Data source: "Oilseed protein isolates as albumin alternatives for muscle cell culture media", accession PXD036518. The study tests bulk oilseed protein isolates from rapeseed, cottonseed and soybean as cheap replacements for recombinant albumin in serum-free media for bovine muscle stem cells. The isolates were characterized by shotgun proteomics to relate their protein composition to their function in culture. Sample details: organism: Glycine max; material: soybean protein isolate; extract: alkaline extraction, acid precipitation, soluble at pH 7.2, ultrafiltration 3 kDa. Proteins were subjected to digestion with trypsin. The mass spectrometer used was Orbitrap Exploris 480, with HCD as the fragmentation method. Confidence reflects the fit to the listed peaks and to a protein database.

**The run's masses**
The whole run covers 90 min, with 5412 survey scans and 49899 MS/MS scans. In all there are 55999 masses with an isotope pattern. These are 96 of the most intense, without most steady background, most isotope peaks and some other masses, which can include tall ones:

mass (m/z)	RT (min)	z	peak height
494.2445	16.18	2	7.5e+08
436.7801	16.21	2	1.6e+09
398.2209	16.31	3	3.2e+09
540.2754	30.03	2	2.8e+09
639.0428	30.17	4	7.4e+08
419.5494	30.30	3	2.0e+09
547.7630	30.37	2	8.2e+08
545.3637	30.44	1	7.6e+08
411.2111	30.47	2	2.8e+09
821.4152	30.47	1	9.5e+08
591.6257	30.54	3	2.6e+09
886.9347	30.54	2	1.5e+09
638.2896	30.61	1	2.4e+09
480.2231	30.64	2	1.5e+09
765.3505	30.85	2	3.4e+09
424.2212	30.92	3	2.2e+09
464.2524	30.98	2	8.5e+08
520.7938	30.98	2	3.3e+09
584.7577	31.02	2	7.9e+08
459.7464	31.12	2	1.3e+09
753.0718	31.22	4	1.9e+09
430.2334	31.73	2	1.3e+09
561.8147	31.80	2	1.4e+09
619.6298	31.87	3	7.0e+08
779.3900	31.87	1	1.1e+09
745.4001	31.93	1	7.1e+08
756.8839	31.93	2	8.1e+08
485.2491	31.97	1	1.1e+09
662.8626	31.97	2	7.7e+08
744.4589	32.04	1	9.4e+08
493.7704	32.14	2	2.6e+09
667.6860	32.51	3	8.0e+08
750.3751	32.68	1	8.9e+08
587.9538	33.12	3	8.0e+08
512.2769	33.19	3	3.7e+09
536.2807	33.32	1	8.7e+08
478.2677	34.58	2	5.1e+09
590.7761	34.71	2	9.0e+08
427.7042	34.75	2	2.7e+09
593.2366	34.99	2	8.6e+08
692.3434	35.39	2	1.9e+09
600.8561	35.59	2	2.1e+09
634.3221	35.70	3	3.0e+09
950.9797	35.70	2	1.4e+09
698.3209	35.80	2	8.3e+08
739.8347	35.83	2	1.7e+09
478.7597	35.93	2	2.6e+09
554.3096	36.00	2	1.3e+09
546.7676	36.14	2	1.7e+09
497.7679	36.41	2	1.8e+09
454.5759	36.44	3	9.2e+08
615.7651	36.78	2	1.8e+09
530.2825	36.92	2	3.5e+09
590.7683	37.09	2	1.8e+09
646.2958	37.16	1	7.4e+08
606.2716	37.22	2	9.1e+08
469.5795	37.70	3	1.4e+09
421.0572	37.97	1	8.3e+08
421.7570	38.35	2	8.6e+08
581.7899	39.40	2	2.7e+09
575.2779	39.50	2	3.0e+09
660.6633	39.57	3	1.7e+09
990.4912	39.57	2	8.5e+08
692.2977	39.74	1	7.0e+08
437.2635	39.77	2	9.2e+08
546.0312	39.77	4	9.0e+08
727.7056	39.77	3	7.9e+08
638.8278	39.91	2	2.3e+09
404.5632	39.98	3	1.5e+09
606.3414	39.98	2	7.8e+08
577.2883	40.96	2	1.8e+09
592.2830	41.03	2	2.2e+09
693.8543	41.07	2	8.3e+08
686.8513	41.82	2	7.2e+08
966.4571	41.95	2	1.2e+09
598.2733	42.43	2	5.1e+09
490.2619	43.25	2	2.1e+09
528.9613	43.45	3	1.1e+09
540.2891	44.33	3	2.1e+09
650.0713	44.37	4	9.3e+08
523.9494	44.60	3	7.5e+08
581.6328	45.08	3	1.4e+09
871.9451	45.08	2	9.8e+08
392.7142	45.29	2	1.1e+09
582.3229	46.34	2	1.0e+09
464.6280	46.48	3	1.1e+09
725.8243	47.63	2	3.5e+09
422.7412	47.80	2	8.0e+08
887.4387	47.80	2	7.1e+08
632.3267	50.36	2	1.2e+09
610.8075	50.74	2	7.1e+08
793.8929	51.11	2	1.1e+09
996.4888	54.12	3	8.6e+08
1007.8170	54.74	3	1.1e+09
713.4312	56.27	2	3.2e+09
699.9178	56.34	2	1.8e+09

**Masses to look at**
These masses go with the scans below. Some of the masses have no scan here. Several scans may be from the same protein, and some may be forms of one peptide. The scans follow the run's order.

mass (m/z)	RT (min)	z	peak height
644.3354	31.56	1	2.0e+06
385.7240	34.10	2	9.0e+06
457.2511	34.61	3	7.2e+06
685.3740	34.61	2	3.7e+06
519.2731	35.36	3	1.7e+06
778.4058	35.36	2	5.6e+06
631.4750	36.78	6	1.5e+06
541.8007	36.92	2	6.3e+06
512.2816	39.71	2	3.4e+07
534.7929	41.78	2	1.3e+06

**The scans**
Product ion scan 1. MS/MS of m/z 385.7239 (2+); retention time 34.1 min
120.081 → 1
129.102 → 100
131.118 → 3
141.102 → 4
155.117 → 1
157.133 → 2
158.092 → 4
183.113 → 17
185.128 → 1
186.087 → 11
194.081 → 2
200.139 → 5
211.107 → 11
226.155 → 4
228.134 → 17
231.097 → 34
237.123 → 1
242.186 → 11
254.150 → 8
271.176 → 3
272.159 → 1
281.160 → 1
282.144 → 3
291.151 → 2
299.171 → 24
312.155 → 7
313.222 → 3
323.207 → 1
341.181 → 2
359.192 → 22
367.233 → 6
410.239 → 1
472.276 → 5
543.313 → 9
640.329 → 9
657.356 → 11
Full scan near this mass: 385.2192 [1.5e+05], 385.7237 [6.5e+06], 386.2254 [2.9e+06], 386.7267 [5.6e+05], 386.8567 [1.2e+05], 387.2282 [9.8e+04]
Best hit: LNALKPD (prob. 99%)
Protein: Glycinin G1 (GY1, P04776) (or a close relative)
Assignments:
- y2, 231.10
- y3, 359.19
- y4, 472.28
- y5, 543.31
- y5++, 272.16
- y6, 657.36
- b2, 228.13
- b3, 299.17
- y3-H2O, 341.18
- y6-NH3, 640.33
- b2-NH3, 211.11
- b3-H2O, 281.16
- b3-NH3, 282.14
- a2, 200.14
- a3, 271.18
- int. AL-CO, 157.13
- int. NA-CO, 158.09
- int. AL, 185.13
- int. NA, 186.09
- int. KP, 226.16
- int. LK, 242.19
- int. ALK, 313.22

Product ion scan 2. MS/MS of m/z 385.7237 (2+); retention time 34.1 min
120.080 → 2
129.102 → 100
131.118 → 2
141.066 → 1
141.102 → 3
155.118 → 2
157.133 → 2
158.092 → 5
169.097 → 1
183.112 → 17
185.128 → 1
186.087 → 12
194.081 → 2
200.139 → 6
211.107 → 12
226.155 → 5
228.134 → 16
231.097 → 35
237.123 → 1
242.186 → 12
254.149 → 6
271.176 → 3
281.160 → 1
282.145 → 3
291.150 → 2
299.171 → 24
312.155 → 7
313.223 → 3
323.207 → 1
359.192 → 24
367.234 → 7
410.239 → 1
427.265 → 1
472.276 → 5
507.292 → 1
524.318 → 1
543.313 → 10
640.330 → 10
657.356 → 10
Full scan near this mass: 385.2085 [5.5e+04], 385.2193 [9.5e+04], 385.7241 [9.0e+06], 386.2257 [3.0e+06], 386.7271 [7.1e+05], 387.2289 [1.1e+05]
Same precursor as scan 1 and at about the same time. Recurring here: that scan's b2, b3, y2, y3, y4, y5 and y6.
Best hit: LNALKPD (prob. 99%)
Protein: Glycinin G1 (GY1, P04776) (or a close relative)
Assignments:
- y2, 231.10
- y3, 359.19
- y4, 472.28
- y5, 543.31
- y6, 657.36
- b2, 228.13
- b3, 299.17
- y6-NH3, 640.33
- b2-NH3, 211.11
- b3-H2O, 281.16
- b3-NH3, 282.15
- a2, 200.14
- a3, 271.18
- int. AL-CO, 157.13
- int. NA-CO, 158.09
- int. AL, 185.13
- int. NA, 186.09
- int. KP, 226.16
- int. LK, 242.19
- int. ALK, 313.22
- int. NALK, 427.27

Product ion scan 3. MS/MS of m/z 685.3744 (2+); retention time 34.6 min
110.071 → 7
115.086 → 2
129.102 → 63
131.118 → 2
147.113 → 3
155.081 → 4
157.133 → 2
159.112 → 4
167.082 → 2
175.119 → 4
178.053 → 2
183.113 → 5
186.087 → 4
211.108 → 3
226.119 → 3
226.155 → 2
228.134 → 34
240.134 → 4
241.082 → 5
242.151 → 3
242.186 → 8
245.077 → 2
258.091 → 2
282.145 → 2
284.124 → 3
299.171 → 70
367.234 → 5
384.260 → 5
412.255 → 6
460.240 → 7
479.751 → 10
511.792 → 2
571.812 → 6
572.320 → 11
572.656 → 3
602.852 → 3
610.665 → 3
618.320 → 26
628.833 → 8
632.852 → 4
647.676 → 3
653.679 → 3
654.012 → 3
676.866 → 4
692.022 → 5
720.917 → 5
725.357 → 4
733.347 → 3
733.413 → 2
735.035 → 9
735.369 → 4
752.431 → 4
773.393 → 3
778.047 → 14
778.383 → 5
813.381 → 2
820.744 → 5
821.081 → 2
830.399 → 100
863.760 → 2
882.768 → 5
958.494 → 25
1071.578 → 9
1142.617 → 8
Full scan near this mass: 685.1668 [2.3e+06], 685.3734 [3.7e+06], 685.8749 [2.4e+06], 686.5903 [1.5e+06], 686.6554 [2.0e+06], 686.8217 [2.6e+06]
Against scan 1, this peptide measures about 599.30 Da heavier. Shared peaks include scan 1's b2 and b3. Shifted by that mass, divided by the ion's charge: that scan's y2 to 830.40 (y7 here), y3 to 958.49 (y8 here), y4 to 1071.58 (y9 here), y5 to 1142.62 (y10 here), y5++ to 571.81 (y10++ here).
Best hit: LNALKPDNRIES (prob. 99%)
Protein: Glycinin G1 (GY1, P04776) (or a close relative)
Assignments:
- y5, 618.32
- y6, 733.35
- y7, 830.40
- y8, 958.49
- y8++, 479.75
- y9, 1071.58
- y10, 1142.62
- y10++, 571.81
- y11++, 628.83
- b2, 228.13
- b3, 299.17
- b4, 412.26
- b7, 752.43
- b9++, 511.79
- b11++, 632.85
- b2-NH3, 211.11
- b3-NH3, 282.15
- a4, 384.26
- p-NH3++, 676.87
- int. NA, 186.09
- int. KP, 226.16
- int. LK, 242.19
- int. PDNRIE, 725.36

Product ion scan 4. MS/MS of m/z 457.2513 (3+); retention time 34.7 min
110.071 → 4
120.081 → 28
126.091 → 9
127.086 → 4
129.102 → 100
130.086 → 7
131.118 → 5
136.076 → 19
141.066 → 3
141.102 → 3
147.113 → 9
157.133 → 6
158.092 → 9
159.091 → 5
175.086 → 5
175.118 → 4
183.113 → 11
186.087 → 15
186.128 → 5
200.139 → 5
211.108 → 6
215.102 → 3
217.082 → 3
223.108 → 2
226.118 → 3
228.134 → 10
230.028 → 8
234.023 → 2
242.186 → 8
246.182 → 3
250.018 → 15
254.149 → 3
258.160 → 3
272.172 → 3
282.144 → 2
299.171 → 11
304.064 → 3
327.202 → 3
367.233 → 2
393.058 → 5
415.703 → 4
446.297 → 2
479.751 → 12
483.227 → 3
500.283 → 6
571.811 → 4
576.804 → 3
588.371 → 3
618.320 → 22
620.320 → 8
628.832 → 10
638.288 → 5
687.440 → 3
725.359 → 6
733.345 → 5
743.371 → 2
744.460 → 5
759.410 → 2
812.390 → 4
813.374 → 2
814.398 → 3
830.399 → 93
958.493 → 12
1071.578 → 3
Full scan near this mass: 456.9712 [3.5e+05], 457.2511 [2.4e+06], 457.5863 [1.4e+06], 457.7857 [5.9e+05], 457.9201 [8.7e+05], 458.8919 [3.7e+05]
The same neutral mass as scan 3, at another charge and at about the same time. Shared peaks include that scan's y5, y6, y7, y8, y8++, y9, y10++ and y11++.
Best hit: LNALKPDNRIES (prob. 99%)
Protein: Glycinin G1 (GY1, P04776) (or a close relative)
Assignments:
- y5, 618.32
- y6, 733.35
- y7, 830.40
- y7++, 415.70
- y8, 958.49
- y8++, 479.75
- y9, 1071.58
- y10++, 571.81
- y11++, 628.83
- b2, 228.13
- b3, 299.17
- y2-H2O, 217.08
- y7-H2O, 812.39
- y7-NH3, 813.37
- y11-NH3++, 620.32
- b2-NH3, 211.11
- b3-NH3, 282.14
- a2, 200.14
- int. PDNR, 483.23
- int. PDNRIE, 725.36

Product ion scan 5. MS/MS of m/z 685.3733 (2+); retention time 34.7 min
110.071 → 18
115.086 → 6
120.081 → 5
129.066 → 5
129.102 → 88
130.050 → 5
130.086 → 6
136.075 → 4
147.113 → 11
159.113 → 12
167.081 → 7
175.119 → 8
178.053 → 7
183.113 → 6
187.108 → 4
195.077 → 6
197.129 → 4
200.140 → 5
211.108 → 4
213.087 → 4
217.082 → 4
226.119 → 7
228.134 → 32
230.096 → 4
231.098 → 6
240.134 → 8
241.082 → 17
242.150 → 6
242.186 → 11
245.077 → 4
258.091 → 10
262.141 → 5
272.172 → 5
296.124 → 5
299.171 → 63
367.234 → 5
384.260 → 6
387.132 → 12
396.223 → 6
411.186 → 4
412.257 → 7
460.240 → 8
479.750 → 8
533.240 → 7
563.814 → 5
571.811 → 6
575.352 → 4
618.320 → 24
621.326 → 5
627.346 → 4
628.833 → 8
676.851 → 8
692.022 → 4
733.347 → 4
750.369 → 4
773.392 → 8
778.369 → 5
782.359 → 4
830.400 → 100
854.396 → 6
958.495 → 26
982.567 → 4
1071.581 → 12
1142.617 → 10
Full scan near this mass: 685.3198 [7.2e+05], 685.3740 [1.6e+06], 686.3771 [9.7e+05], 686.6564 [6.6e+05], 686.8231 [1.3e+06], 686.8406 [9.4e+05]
The same neutral mass as scan 4, at another charge and at about the same time. Shared peaks include that scan's y5, y6, y7, y8, y8++, y9, y10++ and y11++.
Best hit: LNALKPDNRIES (prob. 99%)
Protein: Glycinin G1 (GY1, P04776) (or a close relative)
Assignments:
- y5, 618.32
- y6, 733.35
- y7, 830.40
- y8, 958.50
- y8++, 479.75
- y9, 1071.58
- y10, 1142.62
- y10++, 571.81
- y11++, 628.83
- b2, 228.13
- b3, 299.17
- b4, 412.26
- y2-H2O, 217.08
- b2-NH3, 211.11
- a2, 200.14
- a4, 384.26
- int. PD, 213.09
- int. LK, 242.19

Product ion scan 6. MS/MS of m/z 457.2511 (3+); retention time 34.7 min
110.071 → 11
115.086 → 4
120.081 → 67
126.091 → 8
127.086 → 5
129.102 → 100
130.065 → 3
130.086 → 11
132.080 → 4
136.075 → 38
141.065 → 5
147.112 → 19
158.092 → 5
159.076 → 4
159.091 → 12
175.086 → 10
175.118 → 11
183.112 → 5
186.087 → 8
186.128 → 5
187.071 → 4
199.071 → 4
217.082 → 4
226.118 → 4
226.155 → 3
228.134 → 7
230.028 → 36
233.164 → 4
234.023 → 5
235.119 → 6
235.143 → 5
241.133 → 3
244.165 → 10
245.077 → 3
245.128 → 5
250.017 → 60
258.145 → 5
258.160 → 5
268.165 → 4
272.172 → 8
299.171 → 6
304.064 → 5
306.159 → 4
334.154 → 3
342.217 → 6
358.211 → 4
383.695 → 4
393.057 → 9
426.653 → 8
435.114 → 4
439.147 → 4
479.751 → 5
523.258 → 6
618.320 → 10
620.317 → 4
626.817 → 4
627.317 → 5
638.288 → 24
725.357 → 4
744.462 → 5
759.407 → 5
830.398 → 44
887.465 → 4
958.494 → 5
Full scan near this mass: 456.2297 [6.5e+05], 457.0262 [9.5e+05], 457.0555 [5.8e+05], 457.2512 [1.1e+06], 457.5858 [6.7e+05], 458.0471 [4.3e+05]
Same neutral mass as scan 5, at another charge and at about the same time. Shared peaks include scan 5's b2, b3, y5, y7, y8 and y8++.
Best hit: LNALKPDNRIES (prob. 65%)
Protein: Glycinin G1 (GY1, P04776) (or a close relative), if the peptide is right
Assignments:
- y5, 618.32
- y7, 830.40
- y8, 958.49
- y8++, 479.75
- b2, 228.13
- b3, 299.17
- y2-H2O, 217.08
- y11-NH3++, 620.32

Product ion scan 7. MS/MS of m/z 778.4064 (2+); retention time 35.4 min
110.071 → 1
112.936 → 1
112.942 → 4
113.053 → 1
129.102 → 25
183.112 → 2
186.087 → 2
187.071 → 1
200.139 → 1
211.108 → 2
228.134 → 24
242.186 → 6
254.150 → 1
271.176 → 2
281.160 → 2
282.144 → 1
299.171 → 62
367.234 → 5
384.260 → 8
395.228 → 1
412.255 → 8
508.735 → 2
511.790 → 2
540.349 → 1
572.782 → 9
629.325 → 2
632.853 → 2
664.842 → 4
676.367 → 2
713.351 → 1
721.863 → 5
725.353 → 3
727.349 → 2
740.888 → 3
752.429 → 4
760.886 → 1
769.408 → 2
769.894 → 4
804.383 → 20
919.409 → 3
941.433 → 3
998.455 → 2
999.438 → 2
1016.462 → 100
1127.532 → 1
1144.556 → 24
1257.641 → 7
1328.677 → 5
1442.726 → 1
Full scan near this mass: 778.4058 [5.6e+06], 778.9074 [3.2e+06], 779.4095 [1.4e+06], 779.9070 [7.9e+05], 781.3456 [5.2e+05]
Against scan 3, this peptide measures about 186.06 Da heavier. Recurring here: scan 3's b2, b3, b4, b7, b9++ and b11++. Moved by the same mass, divided by the ion's charge: that scan's y5 to 804.38 (y7 here), y6 to 919.41 (y8 here), y7 to 1016.46 (y9 here), y8 to 1144.56 (y10 here), y8++ to 572.78 (y10++ here).
Best hit: LNALKPDNRIESEG (prob. 99%)
Protein: Glycinin G1 (GY1, P04776) (or a close relative)
Assignments:
- y7, 804.38
- y8, 919.41
- y9, 1016.46
- y9++, 508.74
- y10, 1144.56
- y10++, 572.78
- y11, 1257.64
- y11++, 629.33
- y12, 1328.68
- y12++, 664.84
- y13, 1442.73
- y13++, 721.86
- b2, 228.13
- b3, 299.17
- b4, 412.26
- b5, 540.35
- b7, 752.43
- b9++, 511.79
- b11++, 632.85
- b12++, 676.37
- b13++, 740.89
- y2-H2O, 187.07
- y9-H2O, 998.46
- y9-NH3, 999.44
- y10-NH3, 1127.53
- y13-NH3++, 713.35
- b2-NH3, 211.11
- b3-H2O, 281.16
- b3-NH3, 282.14
- b4-NH3, 395.23
- a2, 200.14
- a3, 271.18
- a4, 384.26
- p-H2O++, 769.41
- p-NH3++, 769.89
- int. NA, 186.09
- int. LK, 242.19
- int. PDNRIE, 725.35

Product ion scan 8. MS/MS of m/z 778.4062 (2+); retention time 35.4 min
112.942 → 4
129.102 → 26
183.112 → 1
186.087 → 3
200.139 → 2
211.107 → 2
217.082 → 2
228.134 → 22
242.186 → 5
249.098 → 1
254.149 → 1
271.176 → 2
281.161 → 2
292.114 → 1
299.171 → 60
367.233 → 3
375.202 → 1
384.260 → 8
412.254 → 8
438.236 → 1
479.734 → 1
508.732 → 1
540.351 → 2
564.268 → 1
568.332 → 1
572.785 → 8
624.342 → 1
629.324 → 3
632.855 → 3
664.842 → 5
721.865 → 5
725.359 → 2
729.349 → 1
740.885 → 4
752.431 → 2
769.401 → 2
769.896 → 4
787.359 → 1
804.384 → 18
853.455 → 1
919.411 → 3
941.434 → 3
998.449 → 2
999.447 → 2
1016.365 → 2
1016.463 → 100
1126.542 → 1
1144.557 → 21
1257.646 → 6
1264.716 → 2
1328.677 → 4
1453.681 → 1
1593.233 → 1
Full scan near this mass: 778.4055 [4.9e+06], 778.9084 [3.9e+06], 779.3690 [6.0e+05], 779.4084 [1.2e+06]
Same precursor as scan 7 and at about the same time. Recurring here: scan 7's y9++, y10, y10++, y11, y11++, y12, y12++ and y13++.
Best hit: LNALKPDNRIESEG (prob. 99%)
Protein: Glycinin G1 (GY1, P04776) (or a close relative)
Assignments:
- y3, 292.11
- y7, 804.38
- y8, 919.41
- y9, 1016.46
- y9++, 508.73
- y10, 1144.56
- y10++, 572.79
- y11, 1257.65
- y11++, 629.32
- y12, 1328.68
- y12++, 664.84
- y13++, 721.87
- b2, 228.13
- b3, 299.17
- b4, 412.25
- b5, 540.35
- b7, 752.43
- b10++, 568.33
- b11++, 632.86
- b13++, 740.89
- y7-NH3, 787.36
- y9-H2O, 998.45
- y10-H2O, 1126.54
- y10-NH3++, 564.27
- b2-NH3, 211.11
- b3-H2O, 281.16
- b11-NH3++, 624.34
- a2, 200.14
- a3, 271.18
- a4, 384.26
- p-H2O++, 769.40
- p-NH3++, 769.90
- int. NA, 186.09
- int. ES, 217.08
- int. LK, 242.19
- int. PDNRIE, 725.36
- y9-H2O 13C, 999.45

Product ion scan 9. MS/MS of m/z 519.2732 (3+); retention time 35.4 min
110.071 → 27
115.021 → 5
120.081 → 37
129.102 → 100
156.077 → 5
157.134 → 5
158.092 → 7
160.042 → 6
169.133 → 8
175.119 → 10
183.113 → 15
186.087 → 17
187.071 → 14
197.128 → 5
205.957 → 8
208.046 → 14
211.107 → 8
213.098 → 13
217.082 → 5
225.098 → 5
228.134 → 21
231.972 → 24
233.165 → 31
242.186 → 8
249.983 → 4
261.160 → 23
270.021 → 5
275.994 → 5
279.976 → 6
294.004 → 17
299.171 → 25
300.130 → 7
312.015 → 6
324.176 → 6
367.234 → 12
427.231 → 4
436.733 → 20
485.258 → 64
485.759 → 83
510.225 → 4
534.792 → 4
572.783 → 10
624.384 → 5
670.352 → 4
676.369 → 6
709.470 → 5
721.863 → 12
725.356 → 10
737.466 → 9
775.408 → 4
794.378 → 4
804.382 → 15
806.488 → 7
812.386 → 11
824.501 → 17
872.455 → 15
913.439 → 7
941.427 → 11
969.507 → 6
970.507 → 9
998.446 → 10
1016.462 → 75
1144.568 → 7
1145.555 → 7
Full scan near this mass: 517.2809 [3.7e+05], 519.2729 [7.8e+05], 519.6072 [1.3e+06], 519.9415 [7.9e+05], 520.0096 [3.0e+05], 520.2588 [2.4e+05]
Same neutral mass as scan 8, in a different charge state and at about the same time. Recurring here: scan 8's b2, b3, y7, y9, y10, y10++ and y13++.
Best hit: LNALKPDNRIESEG (prob. 99%)
Protein: Glycinin G1 (GY1, P04776) (or a close relative)
Assignments:
- y7, 804.38
- y9, 1016.46
- y10, 1144.57
- y10++, 572.78
- y13++, 721.86
- b2, 228.13
- b3, 299.17
- b12++, 676.37
- y2-H2O, 187.07
- y9-H2O, 998.45
- b2-NH3, 211.11
- int. PDNRIE, 725.36

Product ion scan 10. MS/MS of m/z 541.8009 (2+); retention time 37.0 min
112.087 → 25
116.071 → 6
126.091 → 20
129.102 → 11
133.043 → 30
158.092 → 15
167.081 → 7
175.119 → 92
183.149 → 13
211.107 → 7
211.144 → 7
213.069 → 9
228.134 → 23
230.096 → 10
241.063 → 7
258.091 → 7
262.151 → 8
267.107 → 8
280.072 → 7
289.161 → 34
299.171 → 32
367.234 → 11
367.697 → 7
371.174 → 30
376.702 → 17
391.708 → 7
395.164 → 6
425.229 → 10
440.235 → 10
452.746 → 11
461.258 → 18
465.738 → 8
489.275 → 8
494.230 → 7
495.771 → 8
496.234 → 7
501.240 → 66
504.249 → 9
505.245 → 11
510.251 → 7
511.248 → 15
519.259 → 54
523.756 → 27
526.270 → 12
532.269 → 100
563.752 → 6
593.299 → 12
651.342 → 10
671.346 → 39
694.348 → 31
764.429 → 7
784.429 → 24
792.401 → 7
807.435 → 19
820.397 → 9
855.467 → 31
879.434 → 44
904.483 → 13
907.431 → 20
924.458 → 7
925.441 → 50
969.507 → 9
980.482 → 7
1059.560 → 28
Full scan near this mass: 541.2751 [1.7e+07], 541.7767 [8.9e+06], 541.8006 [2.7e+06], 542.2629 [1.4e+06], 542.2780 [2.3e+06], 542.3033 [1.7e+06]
Relative to scan 5, the neutral mass is about 287.14 Da lighter. Shared peaks include that scan's b2 and b3. Shifted by that mass: that scan's y8 to 671.35 (y5 here), y9 to 784.43 (y6 here), y10 to 855.47 (y7 here).
Best hit: LNALK[+42.0106]PDNR (prob. 90%)
Protein: Glycinin G1 (GY1, P04776) (or a close relative)
Assignments:
- y1, 175.12
- y2, 289.16
- y4, 501.24
- y5, 671.35
- y6, 784.43
- y7, 855.47
- y8, 969.51
- b2, 228.13
- b3, 299.17
- y1-NH3, 158.09
- b2-NH3, 211.11
- R-NH3 immonium, 112.09
- K(ac)-NH3 immonium, 126.09

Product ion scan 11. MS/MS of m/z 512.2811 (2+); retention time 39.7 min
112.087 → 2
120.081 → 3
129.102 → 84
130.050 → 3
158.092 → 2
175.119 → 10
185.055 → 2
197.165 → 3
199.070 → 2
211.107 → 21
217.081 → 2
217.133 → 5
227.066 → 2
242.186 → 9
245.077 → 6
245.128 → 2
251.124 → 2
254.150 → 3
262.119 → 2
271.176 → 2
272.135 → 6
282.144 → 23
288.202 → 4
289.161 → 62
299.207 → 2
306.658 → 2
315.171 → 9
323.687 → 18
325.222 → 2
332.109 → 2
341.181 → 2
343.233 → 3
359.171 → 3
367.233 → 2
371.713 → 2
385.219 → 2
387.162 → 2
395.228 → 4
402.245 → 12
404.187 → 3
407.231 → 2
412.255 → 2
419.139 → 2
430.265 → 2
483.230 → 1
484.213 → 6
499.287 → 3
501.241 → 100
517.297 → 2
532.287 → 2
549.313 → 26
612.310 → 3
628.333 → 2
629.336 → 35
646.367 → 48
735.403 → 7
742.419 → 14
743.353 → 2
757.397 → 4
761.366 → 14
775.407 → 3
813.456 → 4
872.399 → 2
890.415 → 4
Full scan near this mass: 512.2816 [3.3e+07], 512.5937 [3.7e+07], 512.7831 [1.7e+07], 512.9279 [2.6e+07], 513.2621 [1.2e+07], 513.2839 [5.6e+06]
Against scan 10, the neutral mass is about 59.04 Da lighter. Shared peaks include scan 10's y1, y2 and y4.
Best hit: LN[-17.0265]ALKPDNR (prob. 75%)
Protein: Glycinin G1 (GY1, P04776) (or a close relative), if the peptide is right
Assignments:
- y1, 175.12
- y2, 289.16
- y3, 404.19
- y4, 501.24
- y4++, 251.12
- y5, 629.34
- y5++, 315.17
- y6, 742.42
- y6++, 371.71
- y7, 813.46
- y7++, 407.23
- b2, 211.11
- b3, 282.14
- b4, 395.23
- b7, 735.40
- y1-NH3, 158.09
- y2-NH3, 272.14
- y3-NH3, 387.16
- y4-H2O, 483.23
- y4-NH3, 484.21
- y5-NH3, 612.31
- y5-NH3++, 306.66
- a3, 254.15
- a4, 367.23
- int. LK, 242.19
- int. KPD, 341.18
- R-NH3 immonium, 112.09

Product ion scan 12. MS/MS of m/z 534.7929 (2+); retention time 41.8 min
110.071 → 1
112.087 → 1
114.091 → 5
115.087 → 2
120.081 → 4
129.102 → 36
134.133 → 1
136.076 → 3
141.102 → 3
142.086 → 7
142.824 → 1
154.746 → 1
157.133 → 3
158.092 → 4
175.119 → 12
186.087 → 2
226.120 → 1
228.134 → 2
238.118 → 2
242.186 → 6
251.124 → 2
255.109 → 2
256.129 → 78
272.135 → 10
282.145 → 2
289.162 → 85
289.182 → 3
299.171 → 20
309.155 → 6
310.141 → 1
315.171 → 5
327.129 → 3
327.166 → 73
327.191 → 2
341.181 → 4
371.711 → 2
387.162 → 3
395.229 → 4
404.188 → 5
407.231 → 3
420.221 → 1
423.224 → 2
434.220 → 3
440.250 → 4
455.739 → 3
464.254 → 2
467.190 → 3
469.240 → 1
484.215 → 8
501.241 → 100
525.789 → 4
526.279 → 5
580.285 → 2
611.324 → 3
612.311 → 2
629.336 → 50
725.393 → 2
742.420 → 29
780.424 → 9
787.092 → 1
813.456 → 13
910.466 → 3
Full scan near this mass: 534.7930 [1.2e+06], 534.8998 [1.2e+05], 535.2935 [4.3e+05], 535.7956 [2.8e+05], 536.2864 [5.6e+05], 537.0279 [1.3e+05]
Relative to scan 10, the neutral mass is about 14.02 Da lighter. Recurring here: scan 10's y1, y2 and y4.
Best hit: [+27.9949]-LNALKPDNR (prob. 90%)
Protein: Glycinin G1 (GY1, P04776) (or a close relative)
Assignments:
- y1, 175.12
- y2, 289.16
- y3, 404.19
- y4, 501.24
- y4++, 251.12
- y5, 629.34
- y5++, 315.17
- y6, 742.42
- y6++, 371.71
- y7, 813.46
- y7++, 407.23
- y8++, 464.25
- b1, 142.09
- b2, 256.13
- b3, 327.17
- b4, 440.25
- b7, 780.42
- y1-NH3, 158.09
- y2-NH3, 272.14
- y3-NH3, 387.16
- y4-NH3, 484.22
- y5-H2O, 611.32
- y5-NH3, 612.31
- y6-NH3, 725.39
- y8-NH3, 910.47
- y8-NH3++, 455.74
- b2-H2O, 238.12
- b3-H2O, 309.16
- b3-NH3, 310.14
- b4-NH3, 423.22
- a1, 114.09
- a2, 228.13
- a3, 299.17
- p-H2O++, 525.79
- p-NH3++, 526.28
- int. NA, 186.09
- int. LK, 242.19
- int. PDN, 327.13
- int. KPD, 341.18
- R-NH3 immonium, 112.09

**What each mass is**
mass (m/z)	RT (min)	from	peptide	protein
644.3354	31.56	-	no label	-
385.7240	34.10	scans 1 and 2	LNALKPD	GY1 (or a close relative)
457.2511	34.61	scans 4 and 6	LNALKPDNRIES	GY1 (or a close relative)
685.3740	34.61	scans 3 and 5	LNALKPDNRIES	GY1 (or a close relative)
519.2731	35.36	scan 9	LNALKPDNRIESEG	GY1 (or a close relative)
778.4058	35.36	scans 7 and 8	LNALKPDNRIESEG	GY1 (or a close relative)
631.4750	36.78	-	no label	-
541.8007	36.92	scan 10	LNALK[+42.0106]PDNR	GY1 (or a close relative)
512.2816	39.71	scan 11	LN[-17.0265]ALKPDNR (uncertain)	GY1 (or a close relative), if the peptide is right
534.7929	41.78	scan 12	[+27.9949]-LNALKPDNR	GY1 (or a close relative)

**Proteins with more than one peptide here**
- Scans 1, 2, 3, 4, 5, 7, 8, 9, 10 and 12: 4 peptides of Glycinin G1 (GY1, P04776). These scans cover residues 36-49 of its 495 residues. Each could also come from a close relative. Scans 6 and 11 may belong here too.